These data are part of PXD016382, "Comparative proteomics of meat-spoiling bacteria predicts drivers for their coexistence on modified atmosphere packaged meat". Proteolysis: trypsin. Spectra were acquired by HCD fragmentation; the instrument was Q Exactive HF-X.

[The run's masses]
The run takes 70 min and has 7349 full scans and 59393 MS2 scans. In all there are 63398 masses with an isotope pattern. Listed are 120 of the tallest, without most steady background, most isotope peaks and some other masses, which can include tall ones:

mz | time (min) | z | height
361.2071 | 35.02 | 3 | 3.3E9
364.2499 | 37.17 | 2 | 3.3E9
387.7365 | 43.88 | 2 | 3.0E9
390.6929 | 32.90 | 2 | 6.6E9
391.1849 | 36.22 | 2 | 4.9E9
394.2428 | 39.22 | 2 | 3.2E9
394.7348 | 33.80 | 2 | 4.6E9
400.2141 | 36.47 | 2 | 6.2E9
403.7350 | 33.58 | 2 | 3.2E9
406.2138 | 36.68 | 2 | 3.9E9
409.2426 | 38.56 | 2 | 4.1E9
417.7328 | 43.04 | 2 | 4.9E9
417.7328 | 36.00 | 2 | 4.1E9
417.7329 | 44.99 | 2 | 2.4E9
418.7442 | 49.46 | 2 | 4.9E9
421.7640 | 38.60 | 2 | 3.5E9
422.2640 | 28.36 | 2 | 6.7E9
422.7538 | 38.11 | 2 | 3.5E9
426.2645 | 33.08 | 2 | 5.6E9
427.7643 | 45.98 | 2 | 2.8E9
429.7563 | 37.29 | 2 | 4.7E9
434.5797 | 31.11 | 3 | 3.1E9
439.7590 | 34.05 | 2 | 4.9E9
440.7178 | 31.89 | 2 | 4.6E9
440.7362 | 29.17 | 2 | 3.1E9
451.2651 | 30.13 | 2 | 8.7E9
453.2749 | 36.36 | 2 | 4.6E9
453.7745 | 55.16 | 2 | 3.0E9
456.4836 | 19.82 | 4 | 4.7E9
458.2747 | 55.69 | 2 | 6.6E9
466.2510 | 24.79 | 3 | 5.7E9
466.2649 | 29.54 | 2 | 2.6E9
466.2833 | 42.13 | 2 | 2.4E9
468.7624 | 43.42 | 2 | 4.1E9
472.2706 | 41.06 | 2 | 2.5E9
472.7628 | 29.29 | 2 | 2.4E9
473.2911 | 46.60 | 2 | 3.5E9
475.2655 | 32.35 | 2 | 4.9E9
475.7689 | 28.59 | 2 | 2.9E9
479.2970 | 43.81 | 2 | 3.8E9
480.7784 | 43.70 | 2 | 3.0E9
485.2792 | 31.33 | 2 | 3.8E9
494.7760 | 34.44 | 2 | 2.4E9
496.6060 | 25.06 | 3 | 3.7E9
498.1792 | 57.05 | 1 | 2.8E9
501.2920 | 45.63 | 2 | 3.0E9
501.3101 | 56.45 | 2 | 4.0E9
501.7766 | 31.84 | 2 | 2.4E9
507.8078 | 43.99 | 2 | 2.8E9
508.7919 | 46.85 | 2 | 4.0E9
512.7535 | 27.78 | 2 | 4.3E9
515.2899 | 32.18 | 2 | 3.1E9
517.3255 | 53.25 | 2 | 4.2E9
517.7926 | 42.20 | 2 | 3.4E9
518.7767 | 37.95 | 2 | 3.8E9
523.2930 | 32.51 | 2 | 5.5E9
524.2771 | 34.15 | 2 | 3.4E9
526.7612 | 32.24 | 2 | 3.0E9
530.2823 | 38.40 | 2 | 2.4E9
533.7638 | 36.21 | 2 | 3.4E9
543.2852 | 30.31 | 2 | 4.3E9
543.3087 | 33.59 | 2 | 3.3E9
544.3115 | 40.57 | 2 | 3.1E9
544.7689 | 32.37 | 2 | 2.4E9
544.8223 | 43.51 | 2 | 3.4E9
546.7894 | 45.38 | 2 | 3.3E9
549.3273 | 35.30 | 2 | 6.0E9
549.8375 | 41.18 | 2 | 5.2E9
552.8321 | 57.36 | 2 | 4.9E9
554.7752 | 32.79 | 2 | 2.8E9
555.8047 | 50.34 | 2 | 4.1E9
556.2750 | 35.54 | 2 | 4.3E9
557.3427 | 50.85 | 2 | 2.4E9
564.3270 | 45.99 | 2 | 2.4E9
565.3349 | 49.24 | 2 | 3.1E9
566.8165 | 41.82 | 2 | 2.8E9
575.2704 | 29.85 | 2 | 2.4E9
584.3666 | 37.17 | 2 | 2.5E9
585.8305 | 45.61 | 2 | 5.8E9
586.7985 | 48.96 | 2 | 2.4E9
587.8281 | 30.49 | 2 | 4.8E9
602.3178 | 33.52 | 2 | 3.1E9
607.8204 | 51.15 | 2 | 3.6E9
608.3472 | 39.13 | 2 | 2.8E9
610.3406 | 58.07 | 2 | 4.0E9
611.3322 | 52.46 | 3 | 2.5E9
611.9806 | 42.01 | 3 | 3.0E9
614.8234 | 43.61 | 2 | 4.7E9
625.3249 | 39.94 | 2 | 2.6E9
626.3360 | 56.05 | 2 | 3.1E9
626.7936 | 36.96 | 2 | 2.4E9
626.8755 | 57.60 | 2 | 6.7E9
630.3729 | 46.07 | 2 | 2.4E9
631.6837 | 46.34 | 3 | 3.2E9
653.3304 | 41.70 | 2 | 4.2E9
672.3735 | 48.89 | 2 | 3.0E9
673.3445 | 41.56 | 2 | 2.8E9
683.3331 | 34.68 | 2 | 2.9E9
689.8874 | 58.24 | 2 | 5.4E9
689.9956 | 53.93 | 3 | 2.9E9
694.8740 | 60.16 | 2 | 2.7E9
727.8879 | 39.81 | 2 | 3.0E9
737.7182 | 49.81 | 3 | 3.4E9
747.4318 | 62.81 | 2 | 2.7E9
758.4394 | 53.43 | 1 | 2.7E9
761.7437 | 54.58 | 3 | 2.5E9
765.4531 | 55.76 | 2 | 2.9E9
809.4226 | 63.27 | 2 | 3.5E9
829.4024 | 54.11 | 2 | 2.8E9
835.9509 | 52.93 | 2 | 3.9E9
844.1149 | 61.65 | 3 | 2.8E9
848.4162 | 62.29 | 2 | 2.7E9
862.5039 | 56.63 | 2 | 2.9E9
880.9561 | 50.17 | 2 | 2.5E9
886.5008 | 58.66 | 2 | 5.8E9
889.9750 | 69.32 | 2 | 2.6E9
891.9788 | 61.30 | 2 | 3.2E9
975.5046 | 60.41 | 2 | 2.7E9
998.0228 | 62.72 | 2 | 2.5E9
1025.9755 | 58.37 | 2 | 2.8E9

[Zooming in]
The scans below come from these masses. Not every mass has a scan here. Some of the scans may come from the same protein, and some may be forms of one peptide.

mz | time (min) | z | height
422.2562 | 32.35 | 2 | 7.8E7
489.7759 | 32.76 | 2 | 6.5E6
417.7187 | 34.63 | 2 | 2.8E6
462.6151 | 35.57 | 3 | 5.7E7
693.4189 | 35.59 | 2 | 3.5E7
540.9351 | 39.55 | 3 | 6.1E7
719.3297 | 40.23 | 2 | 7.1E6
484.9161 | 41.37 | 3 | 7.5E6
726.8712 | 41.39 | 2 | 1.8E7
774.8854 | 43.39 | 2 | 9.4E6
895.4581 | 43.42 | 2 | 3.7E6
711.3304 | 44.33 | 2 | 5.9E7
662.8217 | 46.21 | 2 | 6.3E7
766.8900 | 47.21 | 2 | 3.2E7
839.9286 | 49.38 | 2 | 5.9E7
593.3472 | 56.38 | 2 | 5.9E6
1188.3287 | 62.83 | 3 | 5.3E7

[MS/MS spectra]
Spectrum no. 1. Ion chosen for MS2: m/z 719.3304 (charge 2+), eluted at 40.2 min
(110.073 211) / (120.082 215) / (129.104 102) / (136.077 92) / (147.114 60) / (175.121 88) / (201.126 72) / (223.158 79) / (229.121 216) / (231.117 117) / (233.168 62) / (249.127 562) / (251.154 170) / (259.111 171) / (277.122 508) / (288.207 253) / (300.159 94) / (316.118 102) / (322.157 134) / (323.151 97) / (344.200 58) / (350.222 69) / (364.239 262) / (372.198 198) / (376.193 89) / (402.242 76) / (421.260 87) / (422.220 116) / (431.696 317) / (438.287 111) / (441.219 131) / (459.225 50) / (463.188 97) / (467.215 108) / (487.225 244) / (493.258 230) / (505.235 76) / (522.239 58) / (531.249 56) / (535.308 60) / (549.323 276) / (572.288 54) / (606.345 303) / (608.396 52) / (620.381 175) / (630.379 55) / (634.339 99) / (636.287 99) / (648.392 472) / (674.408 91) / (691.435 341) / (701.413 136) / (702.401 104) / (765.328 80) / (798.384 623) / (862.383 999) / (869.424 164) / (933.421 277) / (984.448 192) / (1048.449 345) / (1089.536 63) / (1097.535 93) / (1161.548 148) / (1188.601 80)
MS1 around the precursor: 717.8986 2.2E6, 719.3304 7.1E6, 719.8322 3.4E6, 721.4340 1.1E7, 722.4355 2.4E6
Fragment annotation:
mz,ion
175.121,y1+ +R
322.157,y2+ +M(+15.99)
522.239,y4+ +AE
636.287,y5+ +N
765.328,y6+ +E
862.383,y7+ +P
431.696,y7++
933.421,y8+ +A
467.215,y8++
1048.449,y9+ +D
277.122,b2+ +EF
505.235,b4+ +LD
572.288,y5-CH4SO+
798.384,y7-CH4SO+
869.424,y8-CH4SO+
984.448,y9-CH4SO+
1097.535,y10-CH4SO+
259.111,b2-H2O+
372.198,b3-H2O+
487.225,b4-H2O+
249.127,a2+
300.159,internal LDA
376.193,internal FLD
120.082,F immonium
Top hit: EFLDAPENAEM(+15.99)R [0.99]
Protein: Protein RecA (recA, A0ABP2B5T2)

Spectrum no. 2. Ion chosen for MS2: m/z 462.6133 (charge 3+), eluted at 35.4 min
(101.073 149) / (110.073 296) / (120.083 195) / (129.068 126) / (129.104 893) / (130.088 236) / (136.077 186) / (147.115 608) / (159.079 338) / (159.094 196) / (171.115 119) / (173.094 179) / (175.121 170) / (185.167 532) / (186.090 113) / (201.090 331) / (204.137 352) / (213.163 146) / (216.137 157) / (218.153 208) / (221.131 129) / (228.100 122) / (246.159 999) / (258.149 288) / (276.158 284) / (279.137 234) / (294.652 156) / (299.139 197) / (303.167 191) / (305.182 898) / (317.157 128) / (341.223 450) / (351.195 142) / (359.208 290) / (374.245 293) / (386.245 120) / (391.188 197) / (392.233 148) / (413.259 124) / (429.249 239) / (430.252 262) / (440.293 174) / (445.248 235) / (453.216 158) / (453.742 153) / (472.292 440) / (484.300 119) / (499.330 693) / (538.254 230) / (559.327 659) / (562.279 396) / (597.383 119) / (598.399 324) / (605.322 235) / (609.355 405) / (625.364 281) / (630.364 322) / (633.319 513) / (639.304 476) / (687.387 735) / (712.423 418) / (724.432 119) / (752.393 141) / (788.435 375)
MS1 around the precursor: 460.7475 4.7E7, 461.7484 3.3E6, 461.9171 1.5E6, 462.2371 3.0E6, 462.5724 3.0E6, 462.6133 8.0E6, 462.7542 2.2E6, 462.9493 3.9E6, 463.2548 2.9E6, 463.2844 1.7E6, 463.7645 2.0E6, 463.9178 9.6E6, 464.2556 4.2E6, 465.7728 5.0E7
Fragment annotation:
mz,ion
147.115,y1+ +K
204.137,y2+ +G
374.245,y4+ +GI
559.327,y6+ +GQ
630.364,y7+ +A
687.387,y8+ +G
788.435,y9+ +T
216.137,b2+ +SK
386.245,b4+ +VA
499.330,b5+ +L
598.399,b6+ +V
129.104,y1-H2O+
130.088,y1-NH3+
341.223,b7-H2O++
186.090,internal GAG
258.149,internal VTG
101.073,Q immonium
Top hit: SKVALVTGAGQGIGK [0.99]
Protein: diacetyl reductase [(S)-acetoin forming] (C122C_1679, A0A9Q3SXF0)

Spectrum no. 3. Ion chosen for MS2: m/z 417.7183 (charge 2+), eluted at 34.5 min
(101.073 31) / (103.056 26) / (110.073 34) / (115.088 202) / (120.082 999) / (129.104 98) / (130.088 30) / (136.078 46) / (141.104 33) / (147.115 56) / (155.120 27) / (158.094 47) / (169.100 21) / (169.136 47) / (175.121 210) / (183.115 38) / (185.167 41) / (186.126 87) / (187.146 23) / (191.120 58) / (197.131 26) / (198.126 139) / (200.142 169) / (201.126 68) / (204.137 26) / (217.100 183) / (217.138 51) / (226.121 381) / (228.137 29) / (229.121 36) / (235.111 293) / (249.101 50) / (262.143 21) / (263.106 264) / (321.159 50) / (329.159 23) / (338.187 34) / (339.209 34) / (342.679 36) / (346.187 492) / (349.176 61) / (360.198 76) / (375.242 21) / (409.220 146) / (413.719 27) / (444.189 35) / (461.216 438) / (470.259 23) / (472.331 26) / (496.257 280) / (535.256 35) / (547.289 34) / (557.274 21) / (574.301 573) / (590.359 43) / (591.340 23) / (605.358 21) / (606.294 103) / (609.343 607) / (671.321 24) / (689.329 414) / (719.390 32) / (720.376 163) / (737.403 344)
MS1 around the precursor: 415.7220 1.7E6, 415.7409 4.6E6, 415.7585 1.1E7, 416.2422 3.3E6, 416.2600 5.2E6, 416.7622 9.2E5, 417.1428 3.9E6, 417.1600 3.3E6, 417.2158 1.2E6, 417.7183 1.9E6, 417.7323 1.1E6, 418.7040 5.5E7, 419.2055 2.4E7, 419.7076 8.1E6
Fragment annotation:
mz,ion
147.115,y1+ +K
262.143,y2+ +D
349.176,y3+ +S
535.256,y4+ +W
606.294,y5+ +A
360.198,y6++ +I
228.137,b2+ +NI
129.104,y1-H2O+
130.088,y1-NH3+
200.142,a2+
Top hit: NIAWSDK selected as M+1 [0.70]
Protein: FIG028593: membrane protein (C122C_1680, A0A9Q3SVP5), if the peptide is right

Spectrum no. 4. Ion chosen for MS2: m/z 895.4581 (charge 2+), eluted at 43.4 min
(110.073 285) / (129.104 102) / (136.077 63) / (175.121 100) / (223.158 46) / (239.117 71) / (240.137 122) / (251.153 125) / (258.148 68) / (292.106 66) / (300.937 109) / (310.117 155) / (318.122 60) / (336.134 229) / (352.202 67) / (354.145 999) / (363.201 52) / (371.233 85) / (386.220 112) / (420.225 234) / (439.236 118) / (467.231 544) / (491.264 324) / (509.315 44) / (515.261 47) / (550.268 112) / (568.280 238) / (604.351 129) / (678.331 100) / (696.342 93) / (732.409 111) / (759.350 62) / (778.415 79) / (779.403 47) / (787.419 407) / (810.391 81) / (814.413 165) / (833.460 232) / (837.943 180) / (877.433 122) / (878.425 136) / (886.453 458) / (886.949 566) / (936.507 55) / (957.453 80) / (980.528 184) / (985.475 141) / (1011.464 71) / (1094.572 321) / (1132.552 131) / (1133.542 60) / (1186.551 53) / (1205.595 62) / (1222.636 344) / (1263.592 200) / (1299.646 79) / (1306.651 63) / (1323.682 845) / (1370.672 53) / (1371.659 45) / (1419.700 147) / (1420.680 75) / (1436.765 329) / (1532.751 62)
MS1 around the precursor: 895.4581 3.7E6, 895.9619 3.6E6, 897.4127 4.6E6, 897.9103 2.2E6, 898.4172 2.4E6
Fragment annotation:
mz,ion
175.121,y1+ +R
386.220,y4+ +PGG
814.413,y8+
985.475,y10+ +GN
1132.552,y11+ +F
1263.592,y12+ +M
258.148,b2+ +EK
371.233,b3+ +I
240.137,b2-H2O+
509.315,b5-H2O+
787.419,b7-H2O+
886.453,precursor-H2O++
886.949,precursor-NH3++
Top hit: EKIGVMFGNPETTPGGR [0.99]
Protein: Protein RecA (recA, A0ABP2B5T2)

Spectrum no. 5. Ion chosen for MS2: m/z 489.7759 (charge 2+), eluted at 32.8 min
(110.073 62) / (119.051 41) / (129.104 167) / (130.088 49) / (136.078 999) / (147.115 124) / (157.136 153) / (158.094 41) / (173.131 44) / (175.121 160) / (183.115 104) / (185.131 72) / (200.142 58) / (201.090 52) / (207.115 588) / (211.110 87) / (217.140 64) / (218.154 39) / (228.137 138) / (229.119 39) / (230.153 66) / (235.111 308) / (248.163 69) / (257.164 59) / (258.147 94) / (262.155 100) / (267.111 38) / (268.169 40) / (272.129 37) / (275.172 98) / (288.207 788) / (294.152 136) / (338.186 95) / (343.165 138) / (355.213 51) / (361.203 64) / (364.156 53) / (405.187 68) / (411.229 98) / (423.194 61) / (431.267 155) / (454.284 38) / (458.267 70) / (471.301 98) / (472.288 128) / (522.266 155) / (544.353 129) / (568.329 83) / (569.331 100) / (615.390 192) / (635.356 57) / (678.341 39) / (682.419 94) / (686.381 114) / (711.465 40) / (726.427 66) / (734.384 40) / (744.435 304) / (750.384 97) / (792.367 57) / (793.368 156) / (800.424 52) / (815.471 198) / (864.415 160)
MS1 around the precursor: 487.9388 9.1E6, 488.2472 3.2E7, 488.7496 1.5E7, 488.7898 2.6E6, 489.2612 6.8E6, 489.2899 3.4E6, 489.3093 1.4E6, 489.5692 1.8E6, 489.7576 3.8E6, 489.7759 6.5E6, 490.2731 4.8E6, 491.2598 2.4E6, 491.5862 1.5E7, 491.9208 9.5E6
Fragment annotation:
mz,ion
147.115,y1+ +K
275.172,y2+ +Q
431.267,y4+ +GV
544.353,y5+ +L
615.390,y6+ +A
744.435,y7+ +E
815.471,y8+ +A
235.111,b2+ +YA
364.156,b3+ +E
129.104,y1-H2O+
130.088,y1-NH3+
257.164,y2-H2O+
258.147,y2-NH3+
726.427,y7-H2O+
207.115,a2+
157.136,internal AL-CO
185.131,internal AL
201.090,internal AE
272.129,internal AEA
136.078,Y immonium
Top hit: YAEALGVQK [0.90]
Protein: Protein RecA (recA, A0ABP2B5T2)
Probable co-eluting peptide: LNDIVEM(+15.99)K, 2+, precursor 489.26. Ions: b2+ 228.137, y2+ 294.152, b3+ 343.165, y3+ 423.194, y4+ 522.266, y5+ 635.356, y6+ 750.384

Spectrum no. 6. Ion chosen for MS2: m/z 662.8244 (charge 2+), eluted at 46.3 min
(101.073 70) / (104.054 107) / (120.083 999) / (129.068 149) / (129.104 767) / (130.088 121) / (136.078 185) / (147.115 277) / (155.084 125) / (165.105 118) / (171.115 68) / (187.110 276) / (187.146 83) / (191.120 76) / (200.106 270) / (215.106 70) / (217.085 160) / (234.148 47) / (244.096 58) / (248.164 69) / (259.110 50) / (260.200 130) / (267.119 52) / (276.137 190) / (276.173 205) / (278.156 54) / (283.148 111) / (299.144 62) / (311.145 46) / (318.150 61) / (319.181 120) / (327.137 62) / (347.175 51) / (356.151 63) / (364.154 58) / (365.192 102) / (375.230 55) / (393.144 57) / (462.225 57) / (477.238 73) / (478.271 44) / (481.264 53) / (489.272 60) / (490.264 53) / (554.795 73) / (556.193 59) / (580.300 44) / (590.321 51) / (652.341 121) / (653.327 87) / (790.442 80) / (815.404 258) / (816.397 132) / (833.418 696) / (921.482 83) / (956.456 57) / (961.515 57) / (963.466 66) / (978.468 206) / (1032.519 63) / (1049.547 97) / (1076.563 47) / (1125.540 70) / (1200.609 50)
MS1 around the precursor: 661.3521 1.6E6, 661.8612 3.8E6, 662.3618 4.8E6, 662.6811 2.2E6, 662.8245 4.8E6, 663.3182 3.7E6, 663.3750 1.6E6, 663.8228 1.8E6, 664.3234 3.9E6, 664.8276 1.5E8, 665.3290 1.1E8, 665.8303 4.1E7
Fragment annotation:
mz,ion
147.115,y1+ +K
260.200,y2+ +I
375.230,y3+ +D
489.272,y4+ +N
652.341,y5+ +Y
815.404,y6+ +Y
978.468,y7+ +Y
1125.540,y8+ +F
129.068,b2+ +AG
200.106,b3+ +A
347.175,b4+ +F
129.104,y1-H2O+
130.088,y1-NH3+
101.073,a2+
319.181,a4+
276.137,internal GAF
393.144,internal YND
120.083,F immonium
136.078,Y immonium
Top hit: AGAFYYYNDIK [0.99]
Protein: Protein RecA (recA, A0ABP2B5T2)

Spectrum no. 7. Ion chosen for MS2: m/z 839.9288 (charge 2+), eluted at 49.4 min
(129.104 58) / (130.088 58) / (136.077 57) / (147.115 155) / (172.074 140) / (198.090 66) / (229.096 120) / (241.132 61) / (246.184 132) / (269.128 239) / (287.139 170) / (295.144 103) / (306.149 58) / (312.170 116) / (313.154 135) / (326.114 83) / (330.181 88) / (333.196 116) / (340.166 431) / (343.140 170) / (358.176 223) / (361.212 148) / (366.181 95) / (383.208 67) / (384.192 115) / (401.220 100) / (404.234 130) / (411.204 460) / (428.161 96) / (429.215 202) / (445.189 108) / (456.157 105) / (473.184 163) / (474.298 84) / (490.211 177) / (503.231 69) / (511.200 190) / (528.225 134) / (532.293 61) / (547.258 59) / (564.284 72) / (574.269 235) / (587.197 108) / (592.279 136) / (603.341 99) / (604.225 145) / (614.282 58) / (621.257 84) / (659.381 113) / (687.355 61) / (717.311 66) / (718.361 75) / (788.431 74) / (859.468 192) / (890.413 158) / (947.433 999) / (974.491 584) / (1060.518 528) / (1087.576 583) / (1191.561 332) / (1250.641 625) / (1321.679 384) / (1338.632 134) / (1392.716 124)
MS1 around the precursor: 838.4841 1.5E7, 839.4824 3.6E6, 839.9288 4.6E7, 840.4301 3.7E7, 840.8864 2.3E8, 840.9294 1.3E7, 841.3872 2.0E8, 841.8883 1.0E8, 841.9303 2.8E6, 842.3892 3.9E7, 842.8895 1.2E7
Fragment annotation:
mz,ion
147.115,y1+ +K
246.184,y2+ +V
361.212,y3+ +D
474.298,y4+ +L
659.381,y6+ +NA
788.431,y7+ +E
859.468,y8+ +A
974.491,y9+ +D
1087.576,y10+ +I
1250.641,y11+ +Y
1321.679,y12+ +A
1392.716,y13+ +A
287.139,b4+
358.176,b5+ +A
429.215,b6+ +A
592.279,b7+ +Y
129.104,y1-H2O+
130.088,y1-NH3+
269.128,b4-H2O+
340.166,b5-H2O+
411.204,b6-H2O+
574.269,b7-H2O+
687.355,b8-H2O+
330.181,a5+
401.220,a6+
564.284,a7+
306.149,internal AAY
136.077,Y immonium
Top hit: AGGTAAYIDAENALDVK [0.99]
Protein: Protein RecA (recA, A0ABP2B5T2)
Probable co-eluting peptide: NGGNFMIGGDDAQAWK, 2+, precursor 840.88. Ions: b2+ 172.074, b3+ 229.096, y2+ 333.196, b4+ 343.140, y3+ 404.234, b5+ 490.211, y4+ 532.293, b6+ 621.257, y6+ 718.361, y8+ 890.413, y9+ 947.433, y10+ 1060.518, y11+ 1191.561, y12+ 1338.632

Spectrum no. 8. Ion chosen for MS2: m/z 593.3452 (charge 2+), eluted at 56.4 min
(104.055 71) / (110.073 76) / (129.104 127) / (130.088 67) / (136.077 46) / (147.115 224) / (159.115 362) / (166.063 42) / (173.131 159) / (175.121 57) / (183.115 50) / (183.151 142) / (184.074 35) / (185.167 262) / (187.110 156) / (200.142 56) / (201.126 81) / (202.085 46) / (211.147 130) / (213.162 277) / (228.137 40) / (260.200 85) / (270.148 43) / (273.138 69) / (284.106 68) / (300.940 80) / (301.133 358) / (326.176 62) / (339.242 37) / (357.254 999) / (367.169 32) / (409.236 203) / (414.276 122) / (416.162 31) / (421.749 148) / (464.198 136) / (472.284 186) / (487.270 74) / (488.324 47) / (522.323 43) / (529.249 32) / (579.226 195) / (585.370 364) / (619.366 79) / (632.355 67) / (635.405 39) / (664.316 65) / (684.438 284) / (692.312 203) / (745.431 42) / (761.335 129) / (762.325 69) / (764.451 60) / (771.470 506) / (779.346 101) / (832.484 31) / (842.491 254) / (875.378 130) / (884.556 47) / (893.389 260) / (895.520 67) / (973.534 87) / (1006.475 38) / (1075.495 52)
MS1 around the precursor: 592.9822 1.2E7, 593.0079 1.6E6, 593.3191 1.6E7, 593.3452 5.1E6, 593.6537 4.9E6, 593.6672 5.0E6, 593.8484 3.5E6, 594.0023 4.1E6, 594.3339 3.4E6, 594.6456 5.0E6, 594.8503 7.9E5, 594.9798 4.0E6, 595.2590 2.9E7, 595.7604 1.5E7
Fragment annotation:
mz,ion
147.115,y1+ +K
260.200,y2+ +I
414.276,y4+ +PG
632.355,y6+ +SM
745.431,y7+ +L
842.491,y8+ +P
421.749,y8++
973.534,y9+ +M
487.270,y9++
213.162,b2+ +VI
129.104,y1-H2O+
130.088,y1-NH3+
185.167,a2+
104.055,M immonium
Top hit: VIMPLSMPGIK [0.90]
Protein: Spermidine Putrescine ABC transporter permease component PotB (TC 3.A.1.11.1) (C122C_0257, A0ABP2B9M1)
Probable co-eluting peptide: YHYDLSNLSVIDPLK, 3+, precursor 592.99. Ions: b2+ 301.133, y3+ 357.254, b3+ 464.198, y4+ 472.284, b4+ 579.226, y5+ 585.370, y6+ 684.438, b5+ 692.312, y7+ 771.470, b6+ 779.346, y8+ 884.556, b7+ 893.389, b8+ 1006.475

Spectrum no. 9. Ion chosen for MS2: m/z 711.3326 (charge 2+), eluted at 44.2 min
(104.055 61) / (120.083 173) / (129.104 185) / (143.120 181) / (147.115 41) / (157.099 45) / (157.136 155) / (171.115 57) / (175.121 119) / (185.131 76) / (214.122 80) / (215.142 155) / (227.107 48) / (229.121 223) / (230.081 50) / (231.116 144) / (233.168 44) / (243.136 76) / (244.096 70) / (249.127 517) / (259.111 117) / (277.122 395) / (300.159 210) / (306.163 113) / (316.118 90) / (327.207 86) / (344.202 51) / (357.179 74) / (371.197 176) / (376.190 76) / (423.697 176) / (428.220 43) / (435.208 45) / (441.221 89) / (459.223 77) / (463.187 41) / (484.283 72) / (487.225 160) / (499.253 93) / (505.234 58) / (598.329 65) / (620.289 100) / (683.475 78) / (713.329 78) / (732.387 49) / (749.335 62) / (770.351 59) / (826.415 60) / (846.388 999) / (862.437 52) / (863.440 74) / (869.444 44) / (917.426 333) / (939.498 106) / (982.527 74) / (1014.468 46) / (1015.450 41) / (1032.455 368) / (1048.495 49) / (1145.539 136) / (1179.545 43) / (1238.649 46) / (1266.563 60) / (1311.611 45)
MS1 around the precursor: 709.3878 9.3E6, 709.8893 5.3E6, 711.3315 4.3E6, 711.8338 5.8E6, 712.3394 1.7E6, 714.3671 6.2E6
Compared with scan 1, this peptide measures about 16.00 Da lighter. Recurring here: that scan's b2+, b4+ and y1+. Shifted by that mass, divided by the ion's charge: scan 1's y2+ to 306.163, y5+ to 620.289, y6+ to 749.335, y7+ to 846.388, y7++ to 423.697.
Fragment annotation:
mz,ion
175.121,y1+ +R
306.163,y2+ +M
435.208,y3+ +E
620.289,y5+ +NA
749.335,y6+ +E
846.388,y7+ +P
423.697,y7++
917.426,y8+ +A
1032.455,y9+ +D
1145.539,y10+ +L
277.122,b2+ +EF
505.234,b4+ +LD
259.111,b2-H2O+
487.225,b4-H2O+
249.127,a2+
227.107,internal PE
229.121,internal LD
244.096,internal EN
104.055,M immonium
120.083,F immonium
Top hit: EFLDAPENAEMR [0.99]
Protein: Protein RecA (recA, A0ABP2B5T2)
Probable co-eluting peptide: AIDAILIAHEKND, 2+, precursor 711.89. Ions: b2+ 185.131, b3+ 300.159, b4+ 371.197, y3+ 376.190, b5+ 484.283, y6+ 713.329, y7+ 826.415, y8+ 939.498, y11+ 1238.649

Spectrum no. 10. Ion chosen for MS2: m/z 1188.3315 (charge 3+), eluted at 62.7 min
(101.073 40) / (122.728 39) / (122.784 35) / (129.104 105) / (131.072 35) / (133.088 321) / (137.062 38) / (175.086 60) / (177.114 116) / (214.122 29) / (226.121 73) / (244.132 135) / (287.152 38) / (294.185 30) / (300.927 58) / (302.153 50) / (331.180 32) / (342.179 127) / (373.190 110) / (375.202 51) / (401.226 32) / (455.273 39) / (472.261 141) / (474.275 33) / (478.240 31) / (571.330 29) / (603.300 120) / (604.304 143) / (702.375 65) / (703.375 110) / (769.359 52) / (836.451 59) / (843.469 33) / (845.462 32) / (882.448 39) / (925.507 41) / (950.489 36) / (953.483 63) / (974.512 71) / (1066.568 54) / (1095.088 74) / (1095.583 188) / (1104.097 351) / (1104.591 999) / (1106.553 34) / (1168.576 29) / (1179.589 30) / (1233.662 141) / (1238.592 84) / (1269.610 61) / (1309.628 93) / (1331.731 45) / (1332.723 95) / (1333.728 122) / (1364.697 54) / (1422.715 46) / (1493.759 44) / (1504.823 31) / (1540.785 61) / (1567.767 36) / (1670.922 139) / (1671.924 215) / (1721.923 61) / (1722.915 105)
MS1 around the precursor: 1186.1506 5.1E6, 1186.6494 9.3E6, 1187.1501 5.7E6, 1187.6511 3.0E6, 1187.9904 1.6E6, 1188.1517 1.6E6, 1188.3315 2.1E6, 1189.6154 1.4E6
Fragment annotation: none made
Top hit: unknown

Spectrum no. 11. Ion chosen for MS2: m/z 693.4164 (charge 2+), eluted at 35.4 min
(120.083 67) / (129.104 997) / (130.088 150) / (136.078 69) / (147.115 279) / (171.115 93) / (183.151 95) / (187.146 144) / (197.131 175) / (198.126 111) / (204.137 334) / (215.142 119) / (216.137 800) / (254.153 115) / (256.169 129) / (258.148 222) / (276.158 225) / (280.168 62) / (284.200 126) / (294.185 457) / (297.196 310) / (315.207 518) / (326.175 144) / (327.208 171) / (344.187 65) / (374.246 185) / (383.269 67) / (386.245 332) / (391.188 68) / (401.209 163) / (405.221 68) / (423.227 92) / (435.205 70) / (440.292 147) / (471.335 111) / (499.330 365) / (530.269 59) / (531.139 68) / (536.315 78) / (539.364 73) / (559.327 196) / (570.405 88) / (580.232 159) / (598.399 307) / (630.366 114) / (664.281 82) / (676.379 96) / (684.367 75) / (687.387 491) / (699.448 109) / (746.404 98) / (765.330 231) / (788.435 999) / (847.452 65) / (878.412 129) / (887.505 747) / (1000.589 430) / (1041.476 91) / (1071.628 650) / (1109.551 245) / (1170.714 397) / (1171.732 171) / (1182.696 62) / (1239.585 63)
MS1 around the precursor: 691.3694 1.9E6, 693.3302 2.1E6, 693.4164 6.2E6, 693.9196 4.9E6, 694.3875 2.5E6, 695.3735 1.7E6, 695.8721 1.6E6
The same neutral mass as scan 2, at another charge and at about the same time. Shared peaks include that scan's b6+, y1+, y2+, y4+, y6+, y7+, y8+ and y9+.
Fragment annotation:
mz,ion
147.115,y1+ +K
204.137,y2+ +G
374.246,y4+ +GI
559.327,y6+ +GQ
630.366,y7+ +A
687.387,y8+ +G
788.435,y9+ +T
887.505,y10+ +V
1000.589,y11+ +L
1071.628,y12+ +A
536.315,y12++
216.137,b2+ +SK
315.207,b3+ +V
386.245,b4+ +A
499.330,b5+ +L
598.399,b6+ +V
699.448,b7+ +T
1182.696,b13+
129.104,y1-H2O+
130.088,y1-NH3+
198.126,b2-H2O+
297.196,b3-H2O+
471.335,a5+
570.405,a6+
171.115,internal VA
258.148,internal VTG
284.200,internal VAL
383.269,internal VALV
Top hit: SKVALVTGAGQGIGK [0.99]
Protein: diacetyl reductase [(S)-acetoin forming] (C122C_1679, A0A9Q3SXF0)

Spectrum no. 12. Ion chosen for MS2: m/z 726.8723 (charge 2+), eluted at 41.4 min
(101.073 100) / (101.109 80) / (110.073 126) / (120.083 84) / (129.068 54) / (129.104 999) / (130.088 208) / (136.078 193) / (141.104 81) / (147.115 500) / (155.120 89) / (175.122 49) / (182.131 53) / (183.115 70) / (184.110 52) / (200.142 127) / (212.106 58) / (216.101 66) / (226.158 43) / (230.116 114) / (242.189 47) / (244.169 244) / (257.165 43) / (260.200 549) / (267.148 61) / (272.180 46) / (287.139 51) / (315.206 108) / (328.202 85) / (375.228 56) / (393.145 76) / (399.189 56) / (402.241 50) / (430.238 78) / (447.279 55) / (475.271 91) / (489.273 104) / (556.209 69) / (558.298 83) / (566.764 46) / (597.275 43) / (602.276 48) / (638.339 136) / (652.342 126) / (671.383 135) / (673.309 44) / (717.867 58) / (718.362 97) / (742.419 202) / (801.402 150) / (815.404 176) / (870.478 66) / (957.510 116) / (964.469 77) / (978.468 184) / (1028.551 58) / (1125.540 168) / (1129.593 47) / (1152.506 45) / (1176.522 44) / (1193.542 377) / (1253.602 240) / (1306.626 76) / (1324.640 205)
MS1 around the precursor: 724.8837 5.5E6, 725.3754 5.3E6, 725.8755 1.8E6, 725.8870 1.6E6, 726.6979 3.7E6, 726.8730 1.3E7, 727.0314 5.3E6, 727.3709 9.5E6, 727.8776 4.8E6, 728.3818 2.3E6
Compared with scan 6, this peptide measures about 128.10 Da heavier. Recurring here: that scan's y1+, y2+, y3+, y4+, y5+, y6+, y7+ and y8+. Moved by the same mass: scan 6's b2+ to 257.165 (b3+ here), b3+ to 328.202 (b4+ here), b4+ to 475.271 (b5+ here).
Fragment annotation:
mz,ion
147.115,y1+ +K
260.200,y2+ +I
375.228,y3+ +D
489.273,y4+ +N
652.342,y5+ +Y
815.404,y6+ +Y
978.468,y7+ +Y
1125.540,y8+ +F
1253.602,y10+ +GA
1324.640,y11+ +A
200.142,b2+ +KA
257.165,b3+ +G
328.202,b4+ +A
475.271,b5+ +F
638.339,b6+ +Y
801.402,b7+ +Y
964.469,b8+ +Y
1193.542,b10+ +ND
597.275,b10++
1306.626,b11+ +I
129.104,y1-H2O+
130.088,y1-NH3+
242.189,y2-H2O+
182.131,b2-H2O+
183.115,b2-NH3+
1176.522,b10-NH3+
101.109,a1+
447.279,a5+
717.867,precursor-H2O++
718.362,precursor-NH3++
393.145,internal YND
556.209,internal YYND
120.083,F immonium
136.078,Y immonium
Top hit: KAGAFYYYNDIK [0.99]
Protein: Protein RecA (recA, A0ABP2B5T2)
Probable co-eluting peptide: AGTM(+15.99)TTVHAYTASQALQDAPK, 3+, precursor 726.70. Ions: b2+ 129.068, b3+ 230.116, y2+ 244.169, y3+ 315.206, y4+ 430.238, y5+ 558.298, y6+ 671.383, y7+ 742.419, y8+ 870.478, y9+ 957.510, y10+ 1028.551, y11+ 1129.593

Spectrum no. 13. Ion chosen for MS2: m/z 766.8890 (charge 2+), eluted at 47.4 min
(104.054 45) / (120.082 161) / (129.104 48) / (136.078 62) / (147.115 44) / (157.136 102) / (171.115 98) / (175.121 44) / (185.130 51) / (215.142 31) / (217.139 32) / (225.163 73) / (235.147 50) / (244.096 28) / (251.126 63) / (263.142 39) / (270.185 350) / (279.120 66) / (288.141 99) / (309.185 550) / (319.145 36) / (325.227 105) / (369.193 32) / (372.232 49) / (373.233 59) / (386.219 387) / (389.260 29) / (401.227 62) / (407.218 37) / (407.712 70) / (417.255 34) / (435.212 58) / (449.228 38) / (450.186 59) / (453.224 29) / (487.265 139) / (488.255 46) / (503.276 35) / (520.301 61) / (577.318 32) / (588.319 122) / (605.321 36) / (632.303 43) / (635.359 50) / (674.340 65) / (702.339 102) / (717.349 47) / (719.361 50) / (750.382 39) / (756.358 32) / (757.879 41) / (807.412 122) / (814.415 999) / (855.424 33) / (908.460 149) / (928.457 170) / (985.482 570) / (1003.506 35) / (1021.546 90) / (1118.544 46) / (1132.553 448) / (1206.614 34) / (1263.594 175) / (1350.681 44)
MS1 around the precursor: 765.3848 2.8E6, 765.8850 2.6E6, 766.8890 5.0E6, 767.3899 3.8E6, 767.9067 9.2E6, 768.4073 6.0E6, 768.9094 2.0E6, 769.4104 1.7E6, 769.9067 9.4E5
Compared with scan 4, this peptide measures about 257.14 Da lighter. Shared peaks include scan 4's y1+, y4+, y8+, y10+, y11+ and y12+.
Fragment annotation:
mz,ion
175.121,y1+ +R
386.219,y4+ +PGG
487.265,y5+ +T
588.319,y6+ +T
814.415,y8+ +PE
407.712,y8++
928.457,y9+ +N
985.482,y10+ +G
1132.553,y11+ +F
1263.594,y12+ +M
632.303,y12++
171.115,b2+ +IG
270.185,b3+ +V
401.227,b4+ +M
605.321,b6+ +FG
719.361,b7+ +N
369.193,y4-NH3+
702.339,b7-NH3+
373.233,a4+
757.879,precursor-H2O++
251.126,internal MF-CO
279.120,internal MF
288.141,internal GVM
319.145,internal FGN
435.212,internal GVMF
450.186,internal MFGN
104.054,M immonium
120.082,F immonium
Top hit: IGVMFGNPETTPGGR [0.99]
Protein: Protein RecA (recA, A0ABP2B5T2)

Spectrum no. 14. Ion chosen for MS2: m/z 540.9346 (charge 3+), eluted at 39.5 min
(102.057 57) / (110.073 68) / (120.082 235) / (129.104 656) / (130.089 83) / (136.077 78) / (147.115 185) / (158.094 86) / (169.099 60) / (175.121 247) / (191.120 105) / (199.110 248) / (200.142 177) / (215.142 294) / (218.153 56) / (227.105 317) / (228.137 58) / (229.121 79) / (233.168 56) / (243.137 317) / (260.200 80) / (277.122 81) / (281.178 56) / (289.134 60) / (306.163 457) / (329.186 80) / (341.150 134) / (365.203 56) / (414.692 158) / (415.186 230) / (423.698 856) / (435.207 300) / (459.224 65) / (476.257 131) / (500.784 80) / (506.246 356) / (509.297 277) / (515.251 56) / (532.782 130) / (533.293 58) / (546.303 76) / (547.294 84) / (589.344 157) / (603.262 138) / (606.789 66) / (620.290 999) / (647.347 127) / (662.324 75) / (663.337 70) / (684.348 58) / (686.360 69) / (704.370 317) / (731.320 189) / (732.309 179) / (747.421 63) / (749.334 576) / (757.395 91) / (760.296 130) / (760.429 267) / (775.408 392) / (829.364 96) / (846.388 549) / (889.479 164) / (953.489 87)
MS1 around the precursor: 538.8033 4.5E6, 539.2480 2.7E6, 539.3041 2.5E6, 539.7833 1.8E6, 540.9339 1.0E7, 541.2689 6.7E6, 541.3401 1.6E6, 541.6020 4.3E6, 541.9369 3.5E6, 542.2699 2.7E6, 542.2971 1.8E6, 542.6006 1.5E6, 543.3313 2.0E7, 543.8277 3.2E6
Against scan 9, this peptide measures about 199.13 Da heavier. Shared peaks include that scan's y1+, y2+, y3+, y5+, y6+, y7+ and y7++. Shifted by that mass: that scan's b2+ to 476.257 (b4+ here), b4+ to 704.370 (b6+ here).
Fragment annotation:
mz,ion
175.121,y1+ +R
306.163,y2+ +M
435.207,y3+ +E
506.246,y4+ +A
620.290,y5+ +N
749.334,y6+ +E
846.388,y7+ +P
423.698,y7++
200.142,b2+ +AK
329.186,b3+ +E
476.257,b4+ +F
589.344,b5+ +L
704.370,b6+ +D
775.408,b7+ +A
158.094,y1-NH3+
289.134,y2-NH3+
603.262,y5-NH3+
731.320,y6-H2O+
732.309,y6-NH3+
829.364,y7-NH3+
414.692,y7-H2O++
415.186,y7-NH3++
686.360,b6-H2O+
757.395,b7-H2O+
169.099,internal AP
199.110,internal PE-CO
227.105,internal PE
229.121,internal LD
277.122,internal EF
341.150,internal PEN
102.057,E immonium
120.082,F immonium
Top hit: AKEFLDAPENAEMR [0.98]
Protein: Protein RecA (recA, A0ABP2B5T2)

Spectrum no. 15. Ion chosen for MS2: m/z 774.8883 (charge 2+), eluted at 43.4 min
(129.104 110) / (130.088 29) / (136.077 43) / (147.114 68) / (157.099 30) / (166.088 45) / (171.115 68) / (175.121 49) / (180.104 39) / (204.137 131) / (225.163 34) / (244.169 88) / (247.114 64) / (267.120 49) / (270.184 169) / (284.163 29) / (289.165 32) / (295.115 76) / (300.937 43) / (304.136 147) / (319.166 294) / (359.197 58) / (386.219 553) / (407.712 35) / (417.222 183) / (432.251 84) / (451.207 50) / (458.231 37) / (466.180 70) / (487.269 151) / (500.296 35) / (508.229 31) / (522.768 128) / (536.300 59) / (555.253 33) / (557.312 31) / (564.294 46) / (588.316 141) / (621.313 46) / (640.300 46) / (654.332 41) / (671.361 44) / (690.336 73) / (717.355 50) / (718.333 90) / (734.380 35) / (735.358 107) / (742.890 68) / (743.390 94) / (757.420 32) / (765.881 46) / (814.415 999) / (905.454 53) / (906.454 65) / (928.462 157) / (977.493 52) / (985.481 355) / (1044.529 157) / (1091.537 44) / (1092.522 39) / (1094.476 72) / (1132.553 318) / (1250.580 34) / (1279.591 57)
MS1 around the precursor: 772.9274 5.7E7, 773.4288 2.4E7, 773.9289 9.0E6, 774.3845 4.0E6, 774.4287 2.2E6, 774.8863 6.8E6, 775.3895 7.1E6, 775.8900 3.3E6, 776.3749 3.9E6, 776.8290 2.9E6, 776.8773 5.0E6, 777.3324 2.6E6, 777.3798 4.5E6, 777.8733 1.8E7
Compared with scan 13, this peptide measures about 16.00 Da heavier. Shared peaks include scan 13's y4+, y5+, y6+, y8+, y8++, y9+, y10+ and y11+. Shifted by that mass, divided by the ion's charge: that scan's b4+ to 417.222, b6+ to 621.313, b7+ to 735.358, y12+ to 1279.591, y12++ to 640.300.
Fragment annotation:
mz,ion
175.121,y1+ +R
289.165,y3+ +GG
386.219,y4+ +P
487.269,y5+ +T
588.316,y6+ +T
717.355,y7+ +E
814.415,y8+ +P
407.712,y8++
928.462,y9+ +N
985.481,y10+ +G
1132.553,y11+ +F
1279.591,y12+ +M(+15.99)
640.300,y12++
171.115,b2+ +IG
270.184,b3+ +V
417.222,b4+ +M(+15.99)
564.294,b5+ +F
621.313,b6+ +G
735.358,b7+ +N
500.296,b5-CH4SO+
557.312,b6-CH4SO+
671.361,b7-CH4SO+
536.300,a5+
742.890,precursor-CH4SO++
765.881,precursor-H2O++
129.104,internal GV-CO
157.099,internal GV
247.114,internal VM(+15.99)
267.120,internal M(+15.99)F-CO
295.115,internal M(+15.99)F
304.136,internal GVM(+15.99)
451.207,internal GVM(+15.99)F
466.180,internal M(+15.99)FGN
743.390,precursor-CH4SO++ isotope
Top hit: IGVM(+15.99)FGNPETTPGGR [0.99]
Protein: Protein RecA (recA, A0ABP2B5T2)

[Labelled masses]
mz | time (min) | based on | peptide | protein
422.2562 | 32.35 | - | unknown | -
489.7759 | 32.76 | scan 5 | YAEALGVQK | recA
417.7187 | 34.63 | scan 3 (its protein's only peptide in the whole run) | NIAWSDK selected as M+1 (uncertain) | FIG028593: membrane protein (A0A9Q3SVP5), if the peptide is right (rests on one peptide)
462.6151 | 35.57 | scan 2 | SKVALVTGAGQGIGK | diacetyl reductase [(S)-acetoin forming] (A0A9Q3SXF0)
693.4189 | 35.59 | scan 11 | SKVALVTGAGQGIGK | diacetyl reductase [(S)-acetoin forming] (A0A9Q3SXF0)
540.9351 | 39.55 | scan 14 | AKEFLDAPENAEMR | recA
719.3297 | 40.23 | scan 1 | EFLDAPENAEM(+15.99)R | recA
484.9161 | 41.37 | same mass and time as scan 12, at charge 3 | KAGAFYYYNDIK | recA
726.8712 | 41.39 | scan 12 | KAGAFYYYNDIK | recA
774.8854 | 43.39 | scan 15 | IGVM(+15.99)FGNPETTPGGR | recA
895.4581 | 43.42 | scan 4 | EKIGVMFGNPETTPGGR | recA
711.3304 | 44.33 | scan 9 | EFLDAPENAEMR | recA
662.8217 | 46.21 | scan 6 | AGAFYYYNDIK | recA
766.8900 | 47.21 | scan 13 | IGVMFGNPETTPGGR | recA
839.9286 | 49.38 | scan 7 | AGGTAAYIDAENALDVK | recA
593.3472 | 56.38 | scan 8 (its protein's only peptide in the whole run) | VIMPLSMPGIK | Spermidine Putrescine ABC transporter permease component PotB (TC 3.A.1.11.1) (A0ABP2B9M1) (rests on one peptide)
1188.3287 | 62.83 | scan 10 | unknown | -

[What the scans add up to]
- Scans 1, 4, 5, 6, 7, 9, 12, 13, 14 and 15: 8 peptides of Protein RecA (recA, A0ABP2B5T2). These scans cover residues 99-124, 210-226, 299-310 and 318-331 of its 381 residues.